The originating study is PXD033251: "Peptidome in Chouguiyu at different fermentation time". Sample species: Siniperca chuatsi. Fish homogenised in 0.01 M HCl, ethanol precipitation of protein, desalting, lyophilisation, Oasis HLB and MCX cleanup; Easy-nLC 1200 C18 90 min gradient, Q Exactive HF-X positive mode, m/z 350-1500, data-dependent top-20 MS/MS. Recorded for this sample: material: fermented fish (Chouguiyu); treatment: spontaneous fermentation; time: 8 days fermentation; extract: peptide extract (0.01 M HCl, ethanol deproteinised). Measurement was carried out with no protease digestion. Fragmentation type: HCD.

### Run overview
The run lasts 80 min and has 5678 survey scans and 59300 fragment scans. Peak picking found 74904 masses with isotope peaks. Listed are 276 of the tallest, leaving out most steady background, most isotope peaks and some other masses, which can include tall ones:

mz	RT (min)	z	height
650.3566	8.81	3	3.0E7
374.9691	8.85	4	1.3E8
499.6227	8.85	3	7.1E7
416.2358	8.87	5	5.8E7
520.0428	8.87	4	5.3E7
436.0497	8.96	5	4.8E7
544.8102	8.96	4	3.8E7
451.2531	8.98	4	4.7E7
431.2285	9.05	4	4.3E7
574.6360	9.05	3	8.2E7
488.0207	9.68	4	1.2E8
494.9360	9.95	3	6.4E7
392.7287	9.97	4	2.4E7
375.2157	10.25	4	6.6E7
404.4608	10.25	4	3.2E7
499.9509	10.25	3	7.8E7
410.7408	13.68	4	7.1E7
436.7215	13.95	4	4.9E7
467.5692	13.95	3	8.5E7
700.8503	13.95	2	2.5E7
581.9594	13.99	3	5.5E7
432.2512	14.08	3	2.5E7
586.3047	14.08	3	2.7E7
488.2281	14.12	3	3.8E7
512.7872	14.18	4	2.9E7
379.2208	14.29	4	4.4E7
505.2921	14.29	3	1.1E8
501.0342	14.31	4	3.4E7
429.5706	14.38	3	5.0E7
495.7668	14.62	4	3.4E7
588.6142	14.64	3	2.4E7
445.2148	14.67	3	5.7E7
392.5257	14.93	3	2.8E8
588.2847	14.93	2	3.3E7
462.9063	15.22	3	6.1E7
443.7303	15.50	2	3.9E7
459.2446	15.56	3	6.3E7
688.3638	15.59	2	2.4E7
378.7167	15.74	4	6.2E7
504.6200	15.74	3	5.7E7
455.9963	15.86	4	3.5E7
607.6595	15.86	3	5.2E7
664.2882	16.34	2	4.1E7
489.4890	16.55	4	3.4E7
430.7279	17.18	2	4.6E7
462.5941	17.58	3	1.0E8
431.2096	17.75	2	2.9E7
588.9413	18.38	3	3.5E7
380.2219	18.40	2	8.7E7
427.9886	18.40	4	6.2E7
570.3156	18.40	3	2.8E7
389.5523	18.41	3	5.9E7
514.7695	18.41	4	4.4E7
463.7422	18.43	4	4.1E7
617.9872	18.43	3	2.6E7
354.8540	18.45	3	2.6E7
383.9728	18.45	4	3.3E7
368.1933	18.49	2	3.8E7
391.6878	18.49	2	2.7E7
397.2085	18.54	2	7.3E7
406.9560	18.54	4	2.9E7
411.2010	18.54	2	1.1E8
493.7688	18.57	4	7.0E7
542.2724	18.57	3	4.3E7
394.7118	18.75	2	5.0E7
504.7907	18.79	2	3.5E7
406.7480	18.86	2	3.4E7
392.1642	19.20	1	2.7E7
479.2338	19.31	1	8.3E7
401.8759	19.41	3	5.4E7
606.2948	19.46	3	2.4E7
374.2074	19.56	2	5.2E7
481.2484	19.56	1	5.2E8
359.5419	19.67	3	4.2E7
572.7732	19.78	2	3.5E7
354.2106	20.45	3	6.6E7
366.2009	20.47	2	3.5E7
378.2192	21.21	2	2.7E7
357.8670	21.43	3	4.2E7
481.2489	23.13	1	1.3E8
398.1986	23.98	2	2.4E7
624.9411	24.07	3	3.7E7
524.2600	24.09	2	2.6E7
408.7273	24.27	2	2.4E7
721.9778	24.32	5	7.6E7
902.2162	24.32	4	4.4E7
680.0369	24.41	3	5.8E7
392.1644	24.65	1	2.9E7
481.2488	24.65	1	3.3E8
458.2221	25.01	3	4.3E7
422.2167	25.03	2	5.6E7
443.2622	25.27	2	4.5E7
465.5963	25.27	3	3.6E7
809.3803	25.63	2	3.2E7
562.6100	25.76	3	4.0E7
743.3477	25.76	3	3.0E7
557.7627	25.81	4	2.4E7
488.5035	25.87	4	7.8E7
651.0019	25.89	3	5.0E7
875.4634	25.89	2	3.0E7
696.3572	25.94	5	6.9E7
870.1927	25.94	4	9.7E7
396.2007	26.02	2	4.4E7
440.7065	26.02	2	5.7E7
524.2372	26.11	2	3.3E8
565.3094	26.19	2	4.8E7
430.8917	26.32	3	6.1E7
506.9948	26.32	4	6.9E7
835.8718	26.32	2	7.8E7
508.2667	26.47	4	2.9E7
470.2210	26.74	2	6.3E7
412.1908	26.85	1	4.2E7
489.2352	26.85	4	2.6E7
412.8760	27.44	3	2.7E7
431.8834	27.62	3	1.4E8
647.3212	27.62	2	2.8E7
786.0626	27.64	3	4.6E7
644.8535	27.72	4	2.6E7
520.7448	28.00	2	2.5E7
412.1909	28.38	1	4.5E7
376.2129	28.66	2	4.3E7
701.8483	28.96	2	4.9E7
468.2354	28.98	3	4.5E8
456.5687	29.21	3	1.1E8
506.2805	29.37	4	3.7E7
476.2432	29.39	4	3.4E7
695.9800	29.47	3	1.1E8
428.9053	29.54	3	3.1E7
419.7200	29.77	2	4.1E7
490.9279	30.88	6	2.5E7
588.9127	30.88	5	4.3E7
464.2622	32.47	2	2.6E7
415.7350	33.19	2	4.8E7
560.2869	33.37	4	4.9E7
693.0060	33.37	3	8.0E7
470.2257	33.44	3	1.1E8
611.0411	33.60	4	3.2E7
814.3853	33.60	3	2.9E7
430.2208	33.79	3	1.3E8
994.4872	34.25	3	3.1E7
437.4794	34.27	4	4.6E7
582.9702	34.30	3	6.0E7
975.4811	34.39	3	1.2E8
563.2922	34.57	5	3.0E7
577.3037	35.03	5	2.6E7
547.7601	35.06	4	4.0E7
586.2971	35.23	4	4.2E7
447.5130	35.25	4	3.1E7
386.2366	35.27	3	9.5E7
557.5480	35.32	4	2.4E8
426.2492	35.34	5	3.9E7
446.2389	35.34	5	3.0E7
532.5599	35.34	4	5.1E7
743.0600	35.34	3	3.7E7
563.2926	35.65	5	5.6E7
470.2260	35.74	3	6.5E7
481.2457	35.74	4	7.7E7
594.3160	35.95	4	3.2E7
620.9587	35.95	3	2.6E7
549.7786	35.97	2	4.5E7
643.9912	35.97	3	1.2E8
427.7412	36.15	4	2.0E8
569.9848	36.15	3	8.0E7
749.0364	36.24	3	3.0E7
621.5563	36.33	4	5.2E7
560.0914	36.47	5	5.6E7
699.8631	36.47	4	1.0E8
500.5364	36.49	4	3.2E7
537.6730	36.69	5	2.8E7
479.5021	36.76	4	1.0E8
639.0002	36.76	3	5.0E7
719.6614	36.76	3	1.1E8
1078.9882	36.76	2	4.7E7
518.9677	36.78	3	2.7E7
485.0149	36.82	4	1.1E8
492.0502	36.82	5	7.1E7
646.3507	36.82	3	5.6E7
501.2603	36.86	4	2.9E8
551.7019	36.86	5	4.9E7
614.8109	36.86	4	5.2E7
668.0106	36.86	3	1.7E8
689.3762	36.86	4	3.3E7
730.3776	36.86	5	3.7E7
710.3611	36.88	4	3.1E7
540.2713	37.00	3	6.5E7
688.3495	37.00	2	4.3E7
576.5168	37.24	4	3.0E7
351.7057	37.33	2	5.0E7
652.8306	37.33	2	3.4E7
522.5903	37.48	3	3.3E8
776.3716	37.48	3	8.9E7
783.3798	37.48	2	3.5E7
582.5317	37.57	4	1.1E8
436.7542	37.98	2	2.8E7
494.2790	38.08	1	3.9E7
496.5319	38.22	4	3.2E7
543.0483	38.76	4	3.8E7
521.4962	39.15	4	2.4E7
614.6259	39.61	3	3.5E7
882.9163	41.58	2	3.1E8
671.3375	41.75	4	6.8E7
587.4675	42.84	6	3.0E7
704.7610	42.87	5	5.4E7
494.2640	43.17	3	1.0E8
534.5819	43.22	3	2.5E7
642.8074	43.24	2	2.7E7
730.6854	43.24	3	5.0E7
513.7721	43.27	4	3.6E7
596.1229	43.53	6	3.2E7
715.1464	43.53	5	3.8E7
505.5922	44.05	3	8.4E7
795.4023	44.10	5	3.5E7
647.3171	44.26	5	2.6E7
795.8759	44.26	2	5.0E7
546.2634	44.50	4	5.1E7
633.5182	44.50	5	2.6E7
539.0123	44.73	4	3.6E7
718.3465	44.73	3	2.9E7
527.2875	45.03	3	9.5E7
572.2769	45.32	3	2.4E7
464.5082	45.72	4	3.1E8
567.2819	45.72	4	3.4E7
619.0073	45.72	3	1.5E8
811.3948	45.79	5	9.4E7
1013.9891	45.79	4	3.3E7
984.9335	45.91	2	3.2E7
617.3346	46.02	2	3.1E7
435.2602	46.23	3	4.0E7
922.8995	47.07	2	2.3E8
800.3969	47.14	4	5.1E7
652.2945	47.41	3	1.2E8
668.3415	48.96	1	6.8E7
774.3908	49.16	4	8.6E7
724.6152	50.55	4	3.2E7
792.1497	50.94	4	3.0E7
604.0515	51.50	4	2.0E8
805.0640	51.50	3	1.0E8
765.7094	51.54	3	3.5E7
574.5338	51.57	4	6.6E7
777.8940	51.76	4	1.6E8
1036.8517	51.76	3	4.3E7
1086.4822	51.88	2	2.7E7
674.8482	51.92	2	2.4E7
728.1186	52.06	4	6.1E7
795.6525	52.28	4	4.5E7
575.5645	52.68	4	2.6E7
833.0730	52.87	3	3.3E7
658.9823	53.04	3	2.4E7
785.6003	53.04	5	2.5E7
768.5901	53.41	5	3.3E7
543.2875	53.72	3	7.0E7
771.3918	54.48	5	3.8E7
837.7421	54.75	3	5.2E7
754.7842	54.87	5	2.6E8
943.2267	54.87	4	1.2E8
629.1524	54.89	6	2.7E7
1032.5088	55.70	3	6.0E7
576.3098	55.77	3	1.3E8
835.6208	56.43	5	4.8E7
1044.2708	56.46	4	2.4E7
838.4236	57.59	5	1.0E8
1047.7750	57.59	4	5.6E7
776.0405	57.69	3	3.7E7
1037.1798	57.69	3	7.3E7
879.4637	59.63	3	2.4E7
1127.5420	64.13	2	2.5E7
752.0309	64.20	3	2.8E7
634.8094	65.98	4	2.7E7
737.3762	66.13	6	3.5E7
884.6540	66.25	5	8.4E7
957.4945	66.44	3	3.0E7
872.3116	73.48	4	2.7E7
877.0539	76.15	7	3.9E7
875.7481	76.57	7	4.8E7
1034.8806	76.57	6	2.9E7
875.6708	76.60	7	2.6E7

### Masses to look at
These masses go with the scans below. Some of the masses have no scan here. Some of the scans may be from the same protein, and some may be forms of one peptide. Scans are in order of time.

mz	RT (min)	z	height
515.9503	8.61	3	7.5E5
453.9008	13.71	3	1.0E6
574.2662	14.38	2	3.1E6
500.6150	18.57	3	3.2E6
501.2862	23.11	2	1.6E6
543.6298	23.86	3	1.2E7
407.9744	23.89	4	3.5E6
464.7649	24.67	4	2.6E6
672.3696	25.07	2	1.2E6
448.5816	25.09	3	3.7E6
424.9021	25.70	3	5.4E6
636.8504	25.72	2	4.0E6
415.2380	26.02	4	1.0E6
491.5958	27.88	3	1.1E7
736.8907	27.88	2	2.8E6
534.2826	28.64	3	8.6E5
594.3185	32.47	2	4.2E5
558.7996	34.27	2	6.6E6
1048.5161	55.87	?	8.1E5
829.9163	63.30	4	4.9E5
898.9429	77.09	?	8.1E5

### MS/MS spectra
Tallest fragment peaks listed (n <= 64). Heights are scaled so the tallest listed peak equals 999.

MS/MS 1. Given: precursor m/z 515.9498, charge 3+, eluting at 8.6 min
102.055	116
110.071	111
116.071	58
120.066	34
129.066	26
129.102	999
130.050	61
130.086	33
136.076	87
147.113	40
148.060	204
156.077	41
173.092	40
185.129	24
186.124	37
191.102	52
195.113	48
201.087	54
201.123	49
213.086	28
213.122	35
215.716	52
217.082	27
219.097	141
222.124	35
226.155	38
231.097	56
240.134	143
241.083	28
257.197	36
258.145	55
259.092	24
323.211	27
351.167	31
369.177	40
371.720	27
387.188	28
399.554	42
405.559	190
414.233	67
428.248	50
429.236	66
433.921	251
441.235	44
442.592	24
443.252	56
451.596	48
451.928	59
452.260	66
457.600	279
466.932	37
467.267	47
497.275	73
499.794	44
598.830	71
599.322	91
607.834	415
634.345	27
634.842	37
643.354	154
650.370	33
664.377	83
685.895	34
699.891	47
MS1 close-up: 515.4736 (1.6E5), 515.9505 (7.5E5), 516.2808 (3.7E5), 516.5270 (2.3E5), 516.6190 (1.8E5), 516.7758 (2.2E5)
Candidate sequences:
1) RVKSRDAGKTDIAE (high, 90%)
Source protein: Fast skeletal muscle myosin heavy chain isoform 3 (G0YU50, Siniperca chuatsi)
Explained peaks:
m/z 102.055: immonium E
m/z 130.050: y_1-H2O+
m/z 148.060: y_1+
m/z 201.087: y_2-H2O+
m/z 219.097: y_2+
m/z 371.720: b_6++
m/z 499.794: b_9++
m/z 598.830: b_11-H2O++
m/z 599.322: b_11-NH3++
m/z 607.834: b_11++
m/z 664.377: b_12++
m/z 699.891: b_13++

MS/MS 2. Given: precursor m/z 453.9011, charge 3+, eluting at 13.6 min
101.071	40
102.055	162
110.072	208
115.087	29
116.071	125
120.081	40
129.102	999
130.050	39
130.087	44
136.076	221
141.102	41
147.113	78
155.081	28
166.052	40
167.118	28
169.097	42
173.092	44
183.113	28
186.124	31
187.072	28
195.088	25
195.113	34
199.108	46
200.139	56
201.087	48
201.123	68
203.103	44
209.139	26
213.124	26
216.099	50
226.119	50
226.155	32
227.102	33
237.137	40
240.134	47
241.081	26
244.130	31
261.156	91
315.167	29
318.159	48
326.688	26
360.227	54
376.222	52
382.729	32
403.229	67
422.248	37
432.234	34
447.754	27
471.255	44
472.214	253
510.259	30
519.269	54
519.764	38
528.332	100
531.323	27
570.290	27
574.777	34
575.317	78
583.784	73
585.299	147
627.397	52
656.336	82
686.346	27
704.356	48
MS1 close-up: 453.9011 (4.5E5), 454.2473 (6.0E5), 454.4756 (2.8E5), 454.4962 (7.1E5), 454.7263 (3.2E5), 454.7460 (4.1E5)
Candidate sequences:
1) ERADIAESQVNK (very high, 99%)
Source protein: Fast skeletal muscle myosin heavy chain isoform 3 (G0YU50, Siniperca chuatsi)
Explained peaks:
m/z 101.071: immonium Q
m/z 102.055: a_1+
m/z 129.102: y_1-H2O+
m/z 130.087: y_1-NH3+
m/z 147.113: y_1+
m/z 244.130: y_2-NH3+
m/z 261.156: y_2+
m/z 315.167: internal SQV
m/z 360.227: y_3+
m/z 471.255: y_4-NH3+
m/z 472.214: b_4+
m/z 575.317: y_5+
m/z 585.299: b_5+
m/z 656.336: b_6+
m/z 686.346: y_6-H2O+
m/z 704.356: y_6+

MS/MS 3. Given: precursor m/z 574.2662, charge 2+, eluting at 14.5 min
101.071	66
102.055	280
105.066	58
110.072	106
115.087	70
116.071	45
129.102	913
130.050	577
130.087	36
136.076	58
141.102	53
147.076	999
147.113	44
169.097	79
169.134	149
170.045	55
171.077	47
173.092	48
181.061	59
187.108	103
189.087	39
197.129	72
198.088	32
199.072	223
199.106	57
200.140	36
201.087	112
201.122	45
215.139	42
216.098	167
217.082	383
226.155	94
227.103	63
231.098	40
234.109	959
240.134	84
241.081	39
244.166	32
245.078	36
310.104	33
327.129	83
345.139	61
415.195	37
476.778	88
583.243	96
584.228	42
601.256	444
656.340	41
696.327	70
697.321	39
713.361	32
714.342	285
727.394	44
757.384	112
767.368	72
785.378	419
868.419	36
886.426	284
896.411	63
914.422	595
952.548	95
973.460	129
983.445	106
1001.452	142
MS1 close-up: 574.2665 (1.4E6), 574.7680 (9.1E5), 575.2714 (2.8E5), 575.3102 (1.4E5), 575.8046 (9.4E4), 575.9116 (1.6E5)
Candidate sequences:
1) EERADIAESQ (very high, 99%)
Source protein: Fast skeletal muscle myosin heavy chain isoform 3 (G0YU50, Siniperca chuatsi) (or a close relative)
Explained peaks:
m/z 101.071: immonium Q
m/z 102.055: a_1+
m/z 130.050: y_1-NH3+
m/z 147.076: y_1+
m/z 173.092: internal AE-CO
m/z 201.087: internal AE
m/z 216.098: y_2-H2O+
m/z 217.082: y_2-NH3+
m/z 231.098: a_2+
m/z 234.109: y_2+
m/z 241.081: b_2-H2O+
m/z 345.139: y_3-H2O+
m/z 415.195: b_3+
m/z 583.243: b_5-H2O+
m/z 584.228: b_5-NH3+
m/z 601.256: b_5+
m/z 696.327: b_6-H2O+
m/z 697.321: b_6-NH3+
m/z 714.342: b_6+
m/z 757.384: a_7+
m/z 767.368: b_7-H2O+
m/z 785.378: b_7+
m/z 886.426: a_8+
m/z 896.411: b_8-H2O+
m/z 914.422: b_8+
m/z 973.460: a_9+
m/z 983.445: b_9-H2O+
m/z 1001.452: b_9+

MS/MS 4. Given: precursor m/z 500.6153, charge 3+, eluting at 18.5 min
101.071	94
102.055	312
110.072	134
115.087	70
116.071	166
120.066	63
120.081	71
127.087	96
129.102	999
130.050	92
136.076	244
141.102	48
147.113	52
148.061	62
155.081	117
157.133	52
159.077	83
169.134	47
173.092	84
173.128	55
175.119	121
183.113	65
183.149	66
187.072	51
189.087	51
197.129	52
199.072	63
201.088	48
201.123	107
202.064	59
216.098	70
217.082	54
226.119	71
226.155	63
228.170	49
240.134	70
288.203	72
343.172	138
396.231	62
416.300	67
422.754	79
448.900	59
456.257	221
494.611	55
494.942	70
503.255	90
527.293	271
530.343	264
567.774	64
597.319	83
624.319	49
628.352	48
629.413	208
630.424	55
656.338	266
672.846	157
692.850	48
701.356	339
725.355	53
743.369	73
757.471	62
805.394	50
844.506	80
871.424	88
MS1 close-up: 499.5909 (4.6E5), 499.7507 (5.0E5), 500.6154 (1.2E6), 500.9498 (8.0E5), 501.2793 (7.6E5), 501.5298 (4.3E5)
Candidate sequences:
1) RADIAESQVNKLR (very high, 99%)
Source protein: Fast skeletal muscle myosin heavy chain isoform 3 (G0YU50, Siniperca chuatsi)
Explained peaks:
m/z 101.071: immonium Q
m/z 102.055: immonium E
m/z 175.119: y_1+
m/z 288.203: y_2+
m/z 343.172: b_3+
m/z 416.300: y_3+
m/z 422.754: y_7++
m/z 456.257: b_4+
m/z 494.611: precursor-H2O+++
m/z 494.942: precursor-NH3+++
m/z 527.293: b_5+
m/z 530.343: y_4+
m/z 629.413: y_5+
m/z 656.338: b_6+
m/z 725.355: b_7-H2O+
m/z 743.369: b_7+
m/z 757.471: y_6+
m/z 844.506: y_7+
m/z 871.424: b_8+

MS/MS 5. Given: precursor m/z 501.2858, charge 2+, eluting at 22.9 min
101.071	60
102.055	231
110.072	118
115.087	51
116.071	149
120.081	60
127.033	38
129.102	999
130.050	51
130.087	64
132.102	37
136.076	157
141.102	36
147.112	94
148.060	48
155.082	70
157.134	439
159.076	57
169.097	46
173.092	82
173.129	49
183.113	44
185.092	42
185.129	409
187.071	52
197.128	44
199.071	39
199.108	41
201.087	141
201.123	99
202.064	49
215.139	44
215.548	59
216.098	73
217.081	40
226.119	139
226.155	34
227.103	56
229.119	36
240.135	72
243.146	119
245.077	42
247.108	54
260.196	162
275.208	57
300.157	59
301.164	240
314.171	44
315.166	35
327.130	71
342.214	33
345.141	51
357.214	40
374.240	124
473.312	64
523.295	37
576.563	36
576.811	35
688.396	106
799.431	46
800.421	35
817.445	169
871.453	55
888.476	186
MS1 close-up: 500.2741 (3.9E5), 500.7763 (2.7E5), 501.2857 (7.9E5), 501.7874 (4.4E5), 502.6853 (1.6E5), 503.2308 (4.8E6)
Candidate sequences:
1) IAESQVNKL (very high, 99%)
Source protein: Fast skeletal muscle myosin heavy chain isoform 3 (G0YU50, Siniperca chuatsi)
Explained peaks:
m/z 101.071: immonium Q
m/z 102.055: immonium E
m/z 132.102: y_1+
m/z 157.134: a_2+
m/z 185.129: b_2+
m/z 260.196: y_2+
m/z 314.171: b_3+
m/z 315.166: internal SQV
m/z 327.130: internal ESQ-H2O
m/z 342.214: internal VNK
m/z 345.141: internal ESQ
m/z 357.214: y_3-NH3+
m/z 374.240: y_3+
m/z 473.312: y_4+
m/z 688.396: y_6+
m/z 799.431: y_7-H2O+
m/z 800.421: y_7-NH3+
m/z 817.445: y_7+
m/z 871.453: y_8-NH3+
m/z 888.476: y_8+

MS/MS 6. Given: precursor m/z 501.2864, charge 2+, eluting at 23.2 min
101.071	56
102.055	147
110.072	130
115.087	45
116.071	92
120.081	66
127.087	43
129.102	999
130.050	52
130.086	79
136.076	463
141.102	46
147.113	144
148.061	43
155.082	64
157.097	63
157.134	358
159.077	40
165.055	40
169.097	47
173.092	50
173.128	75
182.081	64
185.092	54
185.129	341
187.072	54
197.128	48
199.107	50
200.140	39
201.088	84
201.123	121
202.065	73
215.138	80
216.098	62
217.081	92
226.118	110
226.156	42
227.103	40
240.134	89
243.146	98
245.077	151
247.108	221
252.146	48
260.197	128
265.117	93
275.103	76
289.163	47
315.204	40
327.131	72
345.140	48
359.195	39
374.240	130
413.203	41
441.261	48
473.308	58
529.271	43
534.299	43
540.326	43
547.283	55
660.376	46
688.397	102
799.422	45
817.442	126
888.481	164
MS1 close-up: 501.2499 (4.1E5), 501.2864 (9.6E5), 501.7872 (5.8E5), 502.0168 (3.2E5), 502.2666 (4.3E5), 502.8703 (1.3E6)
The same precursor as scan 5 and at about the same time. The peaks in common include that scan's b_2+, y_2+, y_3+, y_4+, y_6+, y_7+ and y_8+.
Candidate sequences:
1) IAESQVNKL (very high, 99%)
Source protein: Fast skeletal muscle myosin heavy chain isoform 3 (G0YU50, Siniperca chuatsi)
Explained peaks:
m/z 101.071: immonium Q
m/z 102.055: immonium E
m/z 157.134: a_2+
m/z 185.129: b_2+
m/z 260.197: y_2+
m/z 327.131: internal ESQ-H2O
m/z 345.140: internal ESQ
m/z 374.240: y_3+
m/z 473.308: y_4+
m/z 688.397: y_6+
m/z 817.442: y_7+
m/z 888.481: y_8+

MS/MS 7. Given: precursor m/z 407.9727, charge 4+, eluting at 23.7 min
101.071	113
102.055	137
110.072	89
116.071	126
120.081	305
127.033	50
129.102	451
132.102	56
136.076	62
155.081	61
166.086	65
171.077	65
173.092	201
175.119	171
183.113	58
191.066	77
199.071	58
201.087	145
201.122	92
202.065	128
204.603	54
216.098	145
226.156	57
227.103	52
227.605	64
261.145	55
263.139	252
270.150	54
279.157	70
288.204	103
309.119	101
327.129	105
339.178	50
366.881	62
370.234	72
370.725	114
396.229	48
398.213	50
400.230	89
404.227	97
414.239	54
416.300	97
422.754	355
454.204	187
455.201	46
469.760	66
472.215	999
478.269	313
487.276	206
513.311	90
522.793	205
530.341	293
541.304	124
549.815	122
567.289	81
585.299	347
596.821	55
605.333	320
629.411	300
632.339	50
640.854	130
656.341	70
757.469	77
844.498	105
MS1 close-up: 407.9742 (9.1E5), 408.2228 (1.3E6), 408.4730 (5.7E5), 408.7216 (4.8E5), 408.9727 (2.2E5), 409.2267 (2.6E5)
Relative to scan 4, this peptide measures about 129.04 Da heavier. Recurring here: scan 4's y_1+, y_2+, y_3+, y_4+, y_5+, y_6+, y_7+ and y_7++. Shifted by that mass: that scan's b_3+ to 472.215 (b_4+ here), b_4+ to 585.299 (b_5+ here), b_5+ to 656.341 (b_6+ here).
Candidate sequences:
1) ERADIAESQVNKLR (very high, 99%)
Source protein: Fast skeletal muscle myosin heavy chain isoform 3 (G0YU50, Siniperca chuatsi)
Explained peaks:
m/z 101.071: immonium Q
m/z 102.055: a_1+
m/z 173.092: internal AE-CO
m/z 175.119: y_1+
m/z 201.087: internal AE
m/z 216.098: internal SQ
m/z 227.605: b_4-H2O++
m/z 288.204: y_2+
m/z 339.178: b_3-H2O+
m/z 370.725: y_6-NH3++
m/z 414.239: y_7-NH3++
m/z 416.300: y_3+
m/z 422.754: y_7++
m/z 454.204: b_4-H2O+
m/z 472.215: b_4+
m/z 478.269: y_8-H2O++
m/z 487.276: y_8++
m/z 513.311: y_4-NH3+
m/z 522.793: y_9++
m/z 530.341: y_4+
m/z 567.289: b_5-H2O+
m/z 585.299: b_5+
m/z 629.411: y_5+
m/z 656.341: b_6+
m/z 757.469: y_6+
m/z 844.498: y_7+

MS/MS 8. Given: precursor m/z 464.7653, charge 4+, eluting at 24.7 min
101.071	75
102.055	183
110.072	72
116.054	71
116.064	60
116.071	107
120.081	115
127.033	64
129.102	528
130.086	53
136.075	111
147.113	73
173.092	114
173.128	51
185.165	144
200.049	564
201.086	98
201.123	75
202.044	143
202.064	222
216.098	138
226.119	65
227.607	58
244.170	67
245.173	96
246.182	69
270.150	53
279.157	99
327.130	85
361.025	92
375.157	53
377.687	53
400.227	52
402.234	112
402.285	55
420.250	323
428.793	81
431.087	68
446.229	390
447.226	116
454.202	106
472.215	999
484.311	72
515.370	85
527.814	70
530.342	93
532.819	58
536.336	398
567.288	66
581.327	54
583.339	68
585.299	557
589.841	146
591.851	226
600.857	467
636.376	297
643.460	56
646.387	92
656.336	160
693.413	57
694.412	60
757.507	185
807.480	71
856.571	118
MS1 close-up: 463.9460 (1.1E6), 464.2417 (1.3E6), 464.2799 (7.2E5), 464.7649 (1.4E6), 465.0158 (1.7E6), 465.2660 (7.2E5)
Compared with scan 7, the neutral mass is about 227.17 Da heavier. The peaks in common include that scan's b_4+, b_5+ and b_6+. Moved by the same mass: that scan's y_1+ to 402.285 (y_3+ here), y_2+ to 515.370 (y_4+ here), y_3+ to 643.460 (y_5+ here), y_4+ to 757.507 (y_6+ here), y_5+ to 856.571 (y_7+ here).
Candidate sequences:
1) ERADIAESQVNKLRVK (very high, 99%)
Source protein: Fast skeletal muscle myosin heavy chain isoform 3 (G0YU50, Siniperca chuatsi)
Explained peaks:
m/z 101.071: immonium Q
m/z 102.055: a_1+
m/z 129.102: y_1-H2O+
m/z 130.086: y_1-NH3+
m/z 147.113: y_1+
m/z 173.092: internal AE-CO
m/z 201.086: internal AE
m/z 216.098: internal SQ
m/z 227.607: b_4-H2O++
m/z 246.182: y_2+
m/z 402.285: y_3+
m/z 428.793: y_7++
m/z 454.202: b_4-H2O+
m/z 472.215: b_4+
m/z 484.311: y_8-NH3++
m/z 515.370: y_4+
m/z 536.336: y_9++
m/z 567.288: b_5-H2O+
m/z 585.299: b_5+
m/z 591.851: y_10-H2O++
m/z 600.857: y_10++
m/z 636.376: y_11++
m/z 643.460: y_5+
m/z 656.336: b_6+
m/z 757.507: y_6+
m/z 856.571: y_7+

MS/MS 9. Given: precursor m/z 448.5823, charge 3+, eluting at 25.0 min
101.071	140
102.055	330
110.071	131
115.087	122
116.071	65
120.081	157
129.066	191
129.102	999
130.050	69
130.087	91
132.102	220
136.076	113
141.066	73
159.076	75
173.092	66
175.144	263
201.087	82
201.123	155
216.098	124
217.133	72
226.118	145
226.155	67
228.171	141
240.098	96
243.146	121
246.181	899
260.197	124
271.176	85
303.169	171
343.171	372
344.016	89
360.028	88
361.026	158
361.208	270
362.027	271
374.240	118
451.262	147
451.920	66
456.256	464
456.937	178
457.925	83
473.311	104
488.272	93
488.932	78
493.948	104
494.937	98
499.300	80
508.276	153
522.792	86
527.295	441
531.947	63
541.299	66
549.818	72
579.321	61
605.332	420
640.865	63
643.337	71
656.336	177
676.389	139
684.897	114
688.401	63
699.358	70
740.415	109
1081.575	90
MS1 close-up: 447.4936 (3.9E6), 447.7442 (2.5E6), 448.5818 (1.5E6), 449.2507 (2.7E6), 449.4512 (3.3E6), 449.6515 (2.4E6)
Relative to scan 4, the neutral mass is about 156.10 Da lighter. Shared peaks include scan 4's b_3+, b_4+, b_5+ and b_6+. Shifted by that mass: that scan's y_2+ to 132.102 (y_1+ here), y_3+ to 260.197 (y_2+ here), y_4+ to 374.240 (y_3+ here), y_5+ to 473.311 (y_4+ here), y_7+ to 688.401 (y_6+ here).
Candidate sequences:
1) RADIAESQVNKL (very high, 99%)
Source protein: Fast skeletal muscle myosin heavy chain isoform 3 (G0YU50, Siniperca chuatsi)
Explained peaks:
m/z 101.071: immonium Q
m/z 102.055: immonium E
m/z 132.102: y_1+
m/z 260.197: y_2+
m/z 343.171: b_3+
m/z 374.240: y_3+
m/z 456.256: b_4+
m/z 473.311: y_4+
m/z 499.300: a_5+
m/z 527.295: b_5+
m/z 656.336: b_6+
m/z 688.401: y_6+

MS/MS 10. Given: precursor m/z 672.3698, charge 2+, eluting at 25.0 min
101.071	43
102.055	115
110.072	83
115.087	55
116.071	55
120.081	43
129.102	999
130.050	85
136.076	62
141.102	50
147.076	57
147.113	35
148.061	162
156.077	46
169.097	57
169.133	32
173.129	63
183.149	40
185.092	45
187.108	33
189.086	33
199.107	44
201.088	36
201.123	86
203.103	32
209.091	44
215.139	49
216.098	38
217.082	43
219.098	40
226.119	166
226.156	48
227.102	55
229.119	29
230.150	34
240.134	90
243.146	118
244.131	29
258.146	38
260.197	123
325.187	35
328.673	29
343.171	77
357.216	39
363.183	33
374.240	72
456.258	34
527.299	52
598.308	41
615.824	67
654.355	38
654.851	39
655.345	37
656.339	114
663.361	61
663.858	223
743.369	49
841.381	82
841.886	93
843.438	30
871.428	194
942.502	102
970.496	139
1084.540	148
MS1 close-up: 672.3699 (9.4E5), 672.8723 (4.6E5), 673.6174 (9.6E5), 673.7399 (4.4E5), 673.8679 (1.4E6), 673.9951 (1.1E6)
The same neutral mass as scan 9, at another charge and at about the same time. Recurring here: that scan's b_3+, b_4+, b_5+, b_6+, y_2+ and y_3+.
Candidate sequences:
1) RADIAESQVNKL (very high, 99%)
Source protein: Fast skeletal muscle myosin heavy chain isoform 3 (G0YU50, Siniperca chuatsi)
Explained peaks:
m/z 101.071: immonium Q
m/z 102.055: immonium E
m/z 260.197: y_2+
m/z 328.673: b_6++
m/z 343.171: b_3+
m/z 357.216: y_3-NH3+
m/z 363.183: b_7-H2O++
m/z 374.240: y_3+
m/z 456.258: b_4+
m/z 527.299: b_5+
m/z 598.308: b_11-NH3++
m/z 656.339: b_6+
m/z 663.361: precursor-H2O++
m/z 663.858: precursor-NH3++
m/z 743.369: b_7+
m/z 843.438: a_8+
m/z 871.428: b_8+
m/z 942.502: a_9+
m/z 970.496: b_9+
m/z 1084.540: b_10+

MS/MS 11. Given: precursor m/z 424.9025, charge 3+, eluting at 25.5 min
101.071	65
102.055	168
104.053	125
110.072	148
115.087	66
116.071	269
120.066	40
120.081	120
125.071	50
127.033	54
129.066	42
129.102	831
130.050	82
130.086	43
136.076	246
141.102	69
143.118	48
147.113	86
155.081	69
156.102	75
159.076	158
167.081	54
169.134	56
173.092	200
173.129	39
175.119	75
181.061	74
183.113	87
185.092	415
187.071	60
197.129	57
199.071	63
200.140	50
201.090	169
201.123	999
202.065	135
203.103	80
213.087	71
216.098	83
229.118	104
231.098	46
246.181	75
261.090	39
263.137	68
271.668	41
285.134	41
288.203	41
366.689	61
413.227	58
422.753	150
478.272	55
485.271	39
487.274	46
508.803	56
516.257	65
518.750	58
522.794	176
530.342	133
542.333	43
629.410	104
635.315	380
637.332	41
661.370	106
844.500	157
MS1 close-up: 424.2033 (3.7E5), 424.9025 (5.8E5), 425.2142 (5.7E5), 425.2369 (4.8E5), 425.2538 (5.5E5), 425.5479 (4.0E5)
Against scan 4, the neutral mass is about 227.14 Da lighter. Recurring here: scan 4's y_1+, y_2+, y_4+, y_5+, y_7+ and y_7++. Shifted by that mass: scan 4's b_4+ to 229.118 (b_2+ here).
Candidate sequences:
1) DIAESQVNKLR (very high, 99%)
Source protein: Fast skeletal muscle myosin heavy chain isoform 3 (G0YU50, Siniperca chuatsi)
Explained peaks:
m/z 101.071: immonium Q
m/z 102.055: immonium E
m/z 175.119: y_1+
m/z 200.140: y_3-NH3++
m/z 201.123: a_2+
m/z 229.118: b_2+
m/z 288.203: y_2+
m/z 422.753: y_7++
m/z 478.272: y_8-H2O++
m/z 487.274: y_8++
m/z 522.794: y_9++
m/z 530.342: y_4+
m/z 629.410: y_5+
m/z 844.500: y_7+

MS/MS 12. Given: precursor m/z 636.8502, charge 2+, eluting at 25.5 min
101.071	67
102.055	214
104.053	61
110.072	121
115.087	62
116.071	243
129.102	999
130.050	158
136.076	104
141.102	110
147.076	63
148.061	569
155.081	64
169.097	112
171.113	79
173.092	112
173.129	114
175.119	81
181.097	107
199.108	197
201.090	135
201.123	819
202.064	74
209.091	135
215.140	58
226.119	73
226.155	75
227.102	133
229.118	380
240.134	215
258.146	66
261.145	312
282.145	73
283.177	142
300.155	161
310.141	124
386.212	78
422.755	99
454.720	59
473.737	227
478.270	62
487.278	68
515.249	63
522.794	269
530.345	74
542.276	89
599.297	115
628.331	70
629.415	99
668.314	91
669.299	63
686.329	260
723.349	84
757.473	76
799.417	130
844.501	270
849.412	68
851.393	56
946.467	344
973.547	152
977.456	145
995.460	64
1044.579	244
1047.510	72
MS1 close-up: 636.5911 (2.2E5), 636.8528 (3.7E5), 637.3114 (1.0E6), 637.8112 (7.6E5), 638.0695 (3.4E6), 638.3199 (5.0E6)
The same neutral mass as scan 11, at another charge and at about the same time. Shared peaks include that scan's b_2+, y_1+, y_4+, y_5+, y_7+, y_7++, y_8++ and y_9++.
Candidate sequences:
1) DIAESQVNKLR (very high, 99%)
Source protein: Fast skeletal muscle myosin heavy chain isoform 3 (G0YU50, Siniperca chuatsi)
Explained peaks:
m/z 101.071: immonium Q
m/z 102.055: immonium E
m/z 175.119: y_1+
m/z 201.123: a_2+
m/z 229.118: b_2+
m/z 282.145: b_3-H2O+
m/z 300.155: b_3+
m/z 422.755: y_7++
m/z 478.270: y_8-H2O++
m/z 487.278: y_8++
m/z 522.794: y_9++
m/z 530.345: y_4+
m/z 628.331: precursor-NH3++
m/z 629.415: y_5+
m/z 757.473: y_6+
m/z 844.501: y_7+
m/z 973.547: y_8+
m/z 1044.579: y_9+

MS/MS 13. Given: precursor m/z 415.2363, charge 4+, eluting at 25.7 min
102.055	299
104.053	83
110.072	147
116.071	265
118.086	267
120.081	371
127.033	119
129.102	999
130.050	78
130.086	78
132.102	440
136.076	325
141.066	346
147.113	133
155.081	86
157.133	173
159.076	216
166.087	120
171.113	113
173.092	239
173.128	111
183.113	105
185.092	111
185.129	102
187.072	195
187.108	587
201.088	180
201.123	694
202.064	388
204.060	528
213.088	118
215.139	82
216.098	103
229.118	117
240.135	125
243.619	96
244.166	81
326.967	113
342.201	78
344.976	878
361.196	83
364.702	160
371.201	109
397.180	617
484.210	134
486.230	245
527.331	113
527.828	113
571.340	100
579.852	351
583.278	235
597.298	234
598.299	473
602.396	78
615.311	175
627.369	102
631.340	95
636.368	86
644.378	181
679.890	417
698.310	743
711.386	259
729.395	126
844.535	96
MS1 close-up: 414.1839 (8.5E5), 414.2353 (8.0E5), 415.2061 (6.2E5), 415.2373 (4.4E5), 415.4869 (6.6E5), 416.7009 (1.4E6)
Candidate sequences:
1) ADIAESQVNKLRVKS (very high, 99%)
Source protein: Fast skeletal muscle myosin heavy chain isoform 3 (G0YU50, Siniperca chuatsi)
Explained peaks:
m/z 102.055: immonium E
m/z 159.076: a_2+
m/z 187.072: b_2+
m/z 244.166: y_6+++
m/z 527.331: y_9-H2O++
m/z 527.828: y_9-NH3++
m/z 571.340: y_10-NH3++
m/z 579.852: y_10++
m/z 602.396: y_5+
m/z 644.378: y_11++
m/z 679.890: y_12++
m/z 698.310: b_7-NH3+
m/z 844.535: y_7+

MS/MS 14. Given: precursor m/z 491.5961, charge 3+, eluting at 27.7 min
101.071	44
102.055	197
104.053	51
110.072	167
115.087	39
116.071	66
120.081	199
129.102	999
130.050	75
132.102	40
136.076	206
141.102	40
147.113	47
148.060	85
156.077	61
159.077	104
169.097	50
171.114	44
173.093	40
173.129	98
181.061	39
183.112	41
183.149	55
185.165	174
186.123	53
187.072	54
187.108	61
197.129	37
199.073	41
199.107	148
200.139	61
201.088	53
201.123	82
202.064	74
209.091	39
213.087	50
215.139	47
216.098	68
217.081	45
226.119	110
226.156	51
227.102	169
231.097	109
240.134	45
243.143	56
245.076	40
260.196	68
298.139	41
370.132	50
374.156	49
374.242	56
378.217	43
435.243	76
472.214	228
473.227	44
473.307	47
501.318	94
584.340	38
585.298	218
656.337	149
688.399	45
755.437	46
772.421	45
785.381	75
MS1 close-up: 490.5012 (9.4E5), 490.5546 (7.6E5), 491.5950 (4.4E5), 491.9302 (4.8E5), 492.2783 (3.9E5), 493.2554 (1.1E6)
Against scan 2, the neutral mass is about 113.09 Da heavier. Shared peaks include that scan's b_4+, b_5+ and b_6+. Moved by the same mass: scan 2's y_1+ to 260.196 (y_2+ here), y_2+ to 374.242 (y_3+ here), y_3+ to 473.307 (y_4+ here), y_5+ to 688.399 (y_6+ here).
Candidate sequences:
1) ERADIAESQVNKL (very high, 99%)
Source protein: Fast skeletal muscle myosin heavy chain isoform 3 (G0YU50, Siniperca chuatsi)
Explained peaks:
m/z 101.071: immonium Q
m/z 102.055: a_1+
m/z 132.102: y_1+
m/z 260.196: y_2+
m/z 374.242: y_3+
m/z 472.214: b_4+
m/z 473.307: y_4+
m/z 584.340: y_5-NH3+
m/z 585.298: b_5+
m/z 656.337: b_6+
m/z 688.399: y_6+
m/z 785.381: b_7+

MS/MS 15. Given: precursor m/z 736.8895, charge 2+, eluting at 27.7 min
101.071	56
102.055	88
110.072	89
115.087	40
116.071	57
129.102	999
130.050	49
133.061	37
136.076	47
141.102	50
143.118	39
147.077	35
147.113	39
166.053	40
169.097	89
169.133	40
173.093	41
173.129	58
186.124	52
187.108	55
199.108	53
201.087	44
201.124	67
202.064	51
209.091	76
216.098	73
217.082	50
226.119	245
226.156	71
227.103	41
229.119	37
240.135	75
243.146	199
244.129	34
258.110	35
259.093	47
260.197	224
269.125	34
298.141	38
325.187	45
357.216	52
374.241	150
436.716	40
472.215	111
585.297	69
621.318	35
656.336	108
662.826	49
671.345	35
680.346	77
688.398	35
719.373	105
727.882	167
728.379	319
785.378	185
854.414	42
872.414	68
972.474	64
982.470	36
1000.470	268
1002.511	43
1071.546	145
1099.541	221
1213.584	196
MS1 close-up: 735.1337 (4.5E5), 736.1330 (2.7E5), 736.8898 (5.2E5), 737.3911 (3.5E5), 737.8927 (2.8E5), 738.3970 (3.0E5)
The same neutral mass as scan 14, at another charge and at about the same time. The peaks in common include that scan's b_4+, b_5+, b_6+, b_7+, y_2+, y_3+ and y_6+.
Candidate sequences:
1) ERADIAESQVNKL (very high, 99%)
Source protein: Fast skeletal muscle myosin heavy chain isoform 3 (G0YU50, Siniperca chuatsi)
Explained peaks:
m/z 101.071: immonium Q
m/z 102.055: a_1+
m/z 173.093: internal AE-CO
m/z 201.087: internal AE
m/z 201.124: internal DI-CO
m/z 216.098: internal SQ
m/z 217.082: internal ES
m/z 229.119: internal DI
m/z 243.146: internal NK
m/z 260.197: y_2+
m/z 269.125: b_2-NH3+
m/z 357.216: y_3-NH3+
m/z 374.241: y_3+
m/z 436.716: b_8++
m/z 472.215: b_4+
m/z 585.297: b_5+
m/z 656.336: b_6+
m/z 662.826: b_12-NH3++
m/z 671.345: b_12++
m/z 688.398: y_6+
m/z 727.882: precursor-H2O++
m/z 728.379: precursor-NH3++
m/z 785.378: b_7+
m/z 872.414: b_8+
m/z 972.474: a_9+
m/z 982.470: b_9-H2O+
m/z 1000.470: b_9+
m/z 1071.546: a_10+
m/z 1099.541: b_10+
m/z 1213.584: b_11+

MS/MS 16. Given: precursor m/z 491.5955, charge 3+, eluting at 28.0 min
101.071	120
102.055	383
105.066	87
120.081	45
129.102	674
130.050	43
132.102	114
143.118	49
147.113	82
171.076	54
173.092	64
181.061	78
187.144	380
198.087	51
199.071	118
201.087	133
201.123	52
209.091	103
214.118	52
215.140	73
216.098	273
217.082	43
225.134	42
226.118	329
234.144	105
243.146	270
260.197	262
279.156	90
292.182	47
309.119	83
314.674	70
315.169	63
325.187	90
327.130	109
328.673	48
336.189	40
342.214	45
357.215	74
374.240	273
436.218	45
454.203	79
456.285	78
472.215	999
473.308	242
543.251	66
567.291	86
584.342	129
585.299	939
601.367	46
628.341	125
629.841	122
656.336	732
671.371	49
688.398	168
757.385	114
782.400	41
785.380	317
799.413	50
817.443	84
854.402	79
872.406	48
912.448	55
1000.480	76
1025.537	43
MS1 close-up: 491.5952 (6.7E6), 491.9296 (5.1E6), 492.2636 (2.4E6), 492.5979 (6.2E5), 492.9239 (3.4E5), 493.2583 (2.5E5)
The same neutral mass as scan 15, in a different charge state and at about the same time. Recurring here: scan 15's b_4+, b_5+, b_6+, b_7+, b_8+, y_2+, y_3+ and y_6+.
Candidate sequences:
1) ERADIAESQVNKL (very high, 99%)
Source protein: Fast skeletal muscle myosin heavy chain isoform 3 (G0YU50, Siniperca chuatsi)
Explained peaks:
m/z 101.071: immonium Q
m/z 102.055: a_1+
m/z 132.102: y_1+
m/z 173.092: internal AE-CO
m/z 198.087: internal SQ-H2O
m/z 199.071: internal ES-H2O
m/z 201.087: internal AE
m/z 214.118: internal VN
m/z 216.098: internal SQ
m/z 217.082: internal ES
m/z 243.146: internal NK
m/z 260.197: y_2+
m/z 315.169: internal SQV
m/z 328.673: b_6++
m/z 336.189: y_6-NH3++
m/z 342.214: internal VNK
m/z 357.215: y_3-NH3+
m/z 374.240: y_3+
m/z 454.203: b_4-H2O+
m/z 456.285: y_4-NH3+
m/z 472.215: b_4+
m/z 473.308: y_4+
m/z 567.291: b_5-H2O+
m/z 584.342: y_5-NH3+
m/z 585.299: b_5+
m/z 601.367: y_5+
m/z 628.341: a_6+
m/z 656.336: b_6+
m/z 671.371: y_6-NH3+
m/z 688.398: y_6+
m/z 757.385: a_7+
m/z 785.380: b_7+
m/z 817.443: y_7+
m/z 854.402: b_8-H2O+
m/z 872.406: b_8+

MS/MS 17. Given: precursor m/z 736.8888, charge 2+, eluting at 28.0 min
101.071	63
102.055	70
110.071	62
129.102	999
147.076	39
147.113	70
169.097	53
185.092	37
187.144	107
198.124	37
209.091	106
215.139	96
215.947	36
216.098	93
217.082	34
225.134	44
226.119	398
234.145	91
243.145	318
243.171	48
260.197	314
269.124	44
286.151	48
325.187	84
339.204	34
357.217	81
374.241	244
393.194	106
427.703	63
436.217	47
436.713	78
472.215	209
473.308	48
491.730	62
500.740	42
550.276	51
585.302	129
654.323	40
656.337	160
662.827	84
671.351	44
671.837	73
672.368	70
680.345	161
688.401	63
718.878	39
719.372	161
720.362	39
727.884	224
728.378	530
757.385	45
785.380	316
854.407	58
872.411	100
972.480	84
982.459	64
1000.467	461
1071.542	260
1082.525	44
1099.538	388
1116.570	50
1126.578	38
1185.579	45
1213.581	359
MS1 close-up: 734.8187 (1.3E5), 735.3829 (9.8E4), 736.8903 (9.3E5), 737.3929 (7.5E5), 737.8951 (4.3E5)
Same precursor as scan 15 and at about the same time. The peaks in common include that scan's b_8+, b_8++, b_9+, b_10+, b_11+, y_2+, y_3+ and y_6+.
Candidate sequences:
1) ERADIAESQVNKL (very high, 99%)
Source protein: Fast skeletal muscle myosin heavy chain isoform 3 (G0YU50, Siniperca chuatsi)
Explained peaks:
m/z 101.071: immonium Q
m/z 102.055: a_1+
m/z 216.098: internal SQ
m/z 217.082: internal ES
m/z 243.145: internal NK
m/z 243.171: y_2-NH3+
m/z 260.197: y_2+
m/z 269.124: b_2-NH3+
m/z 286.151: b_2+
m/z 357.217: y_3-NH3+
m/z 374.241: y_3+
m/z 393.194: b_7++
m/z 427.703: b_8-H2O++
m/z 436.713: b_8++
m/z 472.215: b_4+
m/z 473.308: y_4+
m/z 491.730: b_9-H2O++
m/z 500.740: b_9++
m/z 550.276: b_10++
m/z 585.302: b_5+
m/z 656.337: b_6+
m/z 662.827: b_12-NH3++
m/z 672.368: y_12++
m/z 688.401: y_6+
m/z 727.884: precursor-H2O++
m/z 728.378: precursor-NH3++
m/z 757.385: a_7+
m/z 785.380: b_7+
m/z 854.407: b_8-H2O+
m/z 872.411: b_8+
m/z 972.480: a_9+
m/z 982.459: b_9-H2O+
m/z 1000.467: b_9+
m/z 1071.542: a_10+
m/z 1099.538: b_10+
m/z 1185.579: a_11+
m/z 1213.581: b_11+

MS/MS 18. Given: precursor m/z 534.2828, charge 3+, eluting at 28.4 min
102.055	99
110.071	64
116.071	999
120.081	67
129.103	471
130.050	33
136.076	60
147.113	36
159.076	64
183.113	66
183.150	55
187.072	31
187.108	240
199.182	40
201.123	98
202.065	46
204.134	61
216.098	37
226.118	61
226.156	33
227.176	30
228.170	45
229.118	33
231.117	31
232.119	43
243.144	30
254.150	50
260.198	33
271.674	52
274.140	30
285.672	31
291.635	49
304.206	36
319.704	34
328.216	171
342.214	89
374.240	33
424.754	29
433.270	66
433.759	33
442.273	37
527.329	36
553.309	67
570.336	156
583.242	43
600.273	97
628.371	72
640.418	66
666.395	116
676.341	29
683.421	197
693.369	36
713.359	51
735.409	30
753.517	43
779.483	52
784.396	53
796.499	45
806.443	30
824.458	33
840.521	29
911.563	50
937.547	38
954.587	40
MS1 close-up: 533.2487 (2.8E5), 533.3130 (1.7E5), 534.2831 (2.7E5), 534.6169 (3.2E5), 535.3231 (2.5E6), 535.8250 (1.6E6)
Against scan 14, the neutral mass is about 128.06 Da heavier. Shared peaks include that scan's y_2+ and y_3+. Moved by the same mass: scan 14's b_4+ to 600.273 (b_5+ here), b_5+ to 713.359 (b_6+ here), b_6+ to 784.396 (b_7+ here).
Candidate sequences:
1) QERADIAESQVNKL (high, 90%)
Source protein: Fast skeletal muscle myosin heavy chain isoform 3 (G0YU50, Siniperca chuatsi)
Explained peaks:
m/z 102.055: immonium E
m/z 260.198: y_2+
m/z 291.635: b_5-H2O++
m/z 374.240: y_3+
m/z 583.242: b_5-NH3+
m/z 600.273: b_5+
m/z 713.359: b_6+
m/z 784.396: b_7+

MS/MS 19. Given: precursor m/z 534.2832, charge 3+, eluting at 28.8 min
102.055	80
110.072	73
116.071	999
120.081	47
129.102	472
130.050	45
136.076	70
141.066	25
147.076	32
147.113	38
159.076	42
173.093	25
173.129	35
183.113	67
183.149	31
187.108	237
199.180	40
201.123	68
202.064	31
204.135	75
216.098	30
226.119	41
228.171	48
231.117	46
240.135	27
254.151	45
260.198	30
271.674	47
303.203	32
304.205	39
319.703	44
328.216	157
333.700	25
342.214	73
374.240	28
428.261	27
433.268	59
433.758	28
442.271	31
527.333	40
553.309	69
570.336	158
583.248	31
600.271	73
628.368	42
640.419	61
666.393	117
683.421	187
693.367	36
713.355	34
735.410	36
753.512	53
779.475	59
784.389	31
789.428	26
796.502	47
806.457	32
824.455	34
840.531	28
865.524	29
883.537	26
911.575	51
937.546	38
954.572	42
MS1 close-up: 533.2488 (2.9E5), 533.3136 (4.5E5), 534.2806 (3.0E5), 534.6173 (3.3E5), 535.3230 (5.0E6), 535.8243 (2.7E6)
The same precursor as scan 18 and at about the same time. Recurring here: that scan's b_5+, b_6+, b_7+, y_2+ and y_3+.
Candidate sequences:
1) QERADIAESQVNKL (high, 90%)
Source protein: Fast skeletal muscle myosin heavy chain isoform 3 (G0YU50, Siniperca chuatsi)
Explained peaks:
m/z 102.055: immonium E
m/z 260.198: y_2+
m/z 374.240: y_3+
m/z 583.248: b_5-NH3+
m/z 600.271: b_5+
m/z 713.355: b_6+
m/z 784.389: b_7+

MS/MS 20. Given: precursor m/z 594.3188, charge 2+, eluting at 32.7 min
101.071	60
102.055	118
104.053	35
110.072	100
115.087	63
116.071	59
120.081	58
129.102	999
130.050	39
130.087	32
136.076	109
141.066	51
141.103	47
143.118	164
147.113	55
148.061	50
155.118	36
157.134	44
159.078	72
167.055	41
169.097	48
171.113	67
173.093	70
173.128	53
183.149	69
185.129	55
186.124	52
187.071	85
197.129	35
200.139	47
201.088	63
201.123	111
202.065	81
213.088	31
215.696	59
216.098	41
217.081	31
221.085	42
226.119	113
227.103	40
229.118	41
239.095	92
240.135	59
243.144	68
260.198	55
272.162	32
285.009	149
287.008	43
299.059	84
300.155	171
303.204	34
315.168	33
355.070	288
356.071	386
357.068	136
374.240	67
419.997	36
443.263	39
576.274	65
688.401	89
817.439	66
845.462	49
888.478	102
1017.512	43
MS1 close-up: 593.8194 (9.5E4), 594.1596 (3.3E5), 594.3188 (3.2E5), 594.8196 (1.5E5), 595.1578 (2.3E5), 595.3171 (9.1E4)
Against scan 10, this peptide measures about 156.10 Da lighter. Recurring here: that scan's y_2+ and y_3+. Moved by the same mass: scan 10's b_3+ to 187.071 (b_2+ here), b_4+ to 300.155 (b_3+ here).
Candidate sequences:
1) ADIAESQVNKL (high, 90%)
Source protein: Fast skeletal muscle myosin heavy chain isoform 3 (G0YU50, Siniperca chuatsi)
Explained peaks:
m/z 101.071: immonium Q
m/z 102.055: immonium E
m/z 159.078: a_2+
m/z 187.071: b_2+
m/z 260.198: y_2+
m/z 272.162: a_3+
m/z 300.155: b_3+
m/z 374.240: y_3+
m/z 688.401: y_6+
m/z 817.439: y_7+
m/z 888.478: y_8+

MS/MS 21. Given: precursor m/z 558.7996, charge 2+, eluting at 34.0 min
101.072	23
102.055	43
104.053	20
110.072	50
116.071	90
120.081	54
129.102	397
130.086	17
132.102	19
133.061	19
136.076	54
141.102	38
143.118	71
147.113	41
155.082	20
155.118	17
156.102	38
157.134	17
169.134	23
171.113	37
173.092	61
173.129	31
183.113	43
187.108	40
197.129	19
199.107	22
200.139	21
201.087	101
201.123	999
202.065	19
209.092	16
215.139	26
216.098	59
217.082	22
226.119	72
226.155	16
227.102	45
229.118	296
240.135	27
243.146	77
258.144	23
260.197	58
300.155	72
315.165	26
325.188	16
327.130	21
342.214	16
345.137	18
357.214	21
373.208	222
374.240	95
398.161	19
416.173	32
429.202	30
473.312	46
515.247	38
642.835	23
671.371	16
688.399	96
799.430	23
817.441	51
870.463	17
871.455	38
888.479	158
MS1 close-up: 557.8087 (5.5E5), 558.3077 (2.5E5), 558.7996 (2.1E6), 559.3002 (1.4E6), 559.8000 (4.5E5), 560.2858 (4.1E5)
Against scan 20, this peptide measures about 71.04 Da lighter. The peaks in common include that scan's y_2+, y_3+, y_6+, y_7+ and y_8+. Moved by the same mass: that scan's b_3+ to 229.118 (b_2+ here).
Candidate sequences:
1) DIAESQVNKL (very high, 99%)
Source protein: Fast skeletal muscle myosin heavy chain isoform 3 (G0YU50, Siniperca chuatsi)
Explained peaks:
m/z 101.072: immonium Q
m/z 102.055: immonium E
m/z 132.102: y_1+
m/z 173.092: internal AE-CO
m/z 201.087: internal AE
m/z 201.123: a_2+
m/z 216.098: internal SQ
m/z 217.082: internal ES
m/z 229.118: b_2+
m/z 243.146: internal NK
m/z 260.197: y_2+
m/z 300.155: b_3+
m/z 315.165: internal SQV
m/z 342.214: internal VNK
m/z 357.214: y_3-NH3+
m/z 374.240: y_3+
m/z 429.202: b_4+
m/z 473.312: y_4+
m/z 671.371: y_6-NH3+
m/z 688.399: y_6+
m/z 799.430: y_7-H2O+
m/z 817.441: y_7+
m/z 870.463: y_8-H2O+
m/z 871.455: y_8-NH3+
m/z 888.479: y_8+

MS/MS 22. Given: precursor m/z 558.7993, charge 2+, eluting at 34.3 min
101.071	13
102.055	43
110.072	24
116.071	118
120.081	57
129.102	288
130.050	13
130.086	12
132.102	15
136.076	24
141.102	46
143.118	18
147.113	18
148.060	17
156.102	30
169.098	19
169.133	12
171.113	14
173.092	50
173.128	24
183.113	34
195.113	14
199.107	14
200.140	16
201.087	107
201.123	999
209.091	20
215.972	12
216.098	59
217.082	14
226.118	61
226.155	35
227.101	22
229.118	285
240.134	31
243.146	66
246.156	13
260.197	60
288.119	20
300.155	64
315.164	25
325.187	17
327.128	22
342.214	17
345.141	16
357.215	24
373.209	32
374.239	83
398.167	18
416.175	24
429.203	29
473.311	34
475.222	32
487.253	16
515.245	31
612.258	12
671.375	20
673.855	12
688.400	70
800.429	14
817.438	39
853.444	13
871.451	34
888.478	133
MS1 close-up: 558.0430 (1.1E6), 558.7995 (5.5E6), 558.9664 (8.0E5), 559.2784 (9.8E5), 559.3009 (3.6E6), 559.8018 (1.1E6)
Same precursor as scan 21 and at about the same time. Recurring here: scan 21's b_3+, y_1+, y_2+, y_3+, y_4+, y_6+, y_7+ and y_8+.
Candidate sequences:
1) DIAESQVNKL (very high, 99%)
Source protein: Fast skeletal muscle myosin heavy chain isoform 3 (G0YU50, Siniperca chuatsi)
Explained peaks:
m/z 101.071: immonium Q
m/z 102.055: immonium E
m/z 132.102: y_1+
m/z 173.092: internal AE-CO
m/z 201.087: internal AE
m/z 201.123: a_2+
m/z 216.098: internal SQ
m/z 217.082: internal ES
m/z 229.118: b_2+
m/z 243.146: internal NK
m/z 260.197: y_2+
m/z 288.119: internal AES
m/z 300.155: b_3+
m/z 315.164: internal SQV
m/z 327.128: internal ESQ-H2O
m/z 342.214: internal VNK
m/z 345.141: internal ESQ
m/z 357.215: y_3-NH3+
m/z 374.239: y_3+
m/z 416.175: internal AESQ
m/z 473.311: y_4+
m/z 671.375: y_6-NH3+
m/z 688.400: y_6+
m/z 817.438: y_7+
m/z 871.451: y_8-NH3+
m/z 888.478: y_8+

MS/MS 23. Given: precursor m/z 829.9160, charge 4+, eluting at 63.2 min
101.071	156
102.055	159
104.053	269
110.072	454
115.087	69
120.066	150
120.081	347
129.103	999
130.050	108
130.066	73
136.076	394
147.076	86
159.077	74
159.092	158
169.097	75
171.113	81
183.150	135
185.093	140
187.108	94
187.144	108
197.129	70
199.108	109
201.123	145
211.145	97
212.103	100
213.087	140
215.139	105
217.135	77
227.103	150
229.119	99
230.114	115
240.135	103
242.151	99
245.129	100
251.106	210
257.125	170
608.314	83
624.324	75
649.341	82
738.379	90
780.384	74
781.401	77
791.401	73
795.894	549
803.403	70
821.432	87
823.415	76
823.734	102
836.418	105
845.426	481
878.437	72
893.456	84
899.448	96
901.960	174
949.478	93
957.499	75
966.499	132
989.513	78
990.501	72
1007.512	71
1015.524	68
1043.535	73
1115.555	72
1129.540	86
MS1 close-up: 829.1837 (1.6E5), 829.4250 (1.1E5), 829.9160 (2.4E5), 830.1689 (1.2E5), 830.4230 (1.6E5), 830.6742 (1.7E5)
Candidate sequences: no reliable match

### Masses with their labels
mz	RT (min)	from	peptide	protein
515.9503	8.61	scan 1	RVKSRDAGKTDIAE	Fast skeletal muscle myosin heavy chain isoform 3 (G0YU50)
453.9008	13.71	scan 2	ERADIAESQVNK	Fast skeletal muscle myosin heavy chain isoform 3 (G0YU50)
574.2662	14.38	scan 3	EERADIAESQ	Fast skeletal muscle myosin heavy chain isoform 3 (G0YU50) (or a close relative)
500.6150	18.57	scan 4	RADIAESQVNKLR	Fast skeletal muscle myosin heavy chain isoform 3 (G0YU50)
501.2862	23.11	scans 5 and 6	IAESQVNKL	Fast skeletal muscle myosin heavy chain isoform 3 (G0YU50)
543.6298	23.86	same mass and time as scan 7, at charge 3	ERADIAESQVNKLR	Fast skeletal muscle myosin heavy chain isoform 3 (G0YU50)
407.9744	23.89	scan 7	ERADIAESQVNKLR	Fast skeletal muscle myosin heavy chain isoform 3 (G0YU50)
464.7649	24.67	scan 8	ERADIAESQVNKLRVK	Fast skeletal muscle myosin heavy chain isoform 3 (G0YU50)
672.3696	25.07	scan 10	RADIAESQVNKL	Fast skeletal muscle myosin heavy chain isoform 3 (G0YU50)
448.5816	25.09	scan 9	RADIAESQVNKL	Fast skeletal muscle myosin heavy chain isoform 3 (G0YU50)
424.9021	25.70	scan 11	DIAESQVNKLR	Fast skeletal muscle myosin heavy chain isoform 3 (G0YU50)
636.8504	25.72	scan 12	DIAESQVNKLR	Fast skeletal muscle myosin heavy chain isoform 3 (G0YU50)
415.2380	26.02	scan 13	ADIAESQVNKLRVKS	Fast skeletal muscle myosin heavy chain isoform 3 (G0YU50)
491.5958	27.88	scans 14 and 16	ERADIAESQVNKL	Fast skeletal muscle myosin heavy chain isoform 3 (G0YU50)
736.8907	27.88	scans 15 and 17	ERADIAESQVNKL	Fast skeletal muscle myosin heavy chain isoform 3 (G0YU50)
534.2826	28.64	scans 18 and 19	QERADIAESQVNKL	Fast skeletal muscle myosin heavy chain isoform 3 (G0YU50)
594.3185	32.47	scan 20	ADIAESQVNKL	Fast skeletal muscle myosin heavy chain isoform 3 (G0YU50)
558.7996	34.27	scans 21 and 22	DIAESQVNKL	Fast skeletal muscle myosin heavy chain isoform 3 (G0YU50)
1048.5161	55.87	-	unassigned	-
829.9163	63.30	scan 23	unassigned	-
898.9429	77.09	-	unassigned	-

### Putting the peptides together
- Scans 1, 2, 3, 4, 5, 6, 7, 8, 9, 10, 11, 12, 13, 14, 15, 16, 17, 18, 19, 20, 21 and 22: 14 peptides of Fast skeletal muscle myosin heavy chain isoform 3 (G0YU50, Siniperca chuatsi). These scans cover residues 1910-1937 of its 1937 residues. 1 of the peptides could also come from a close relative.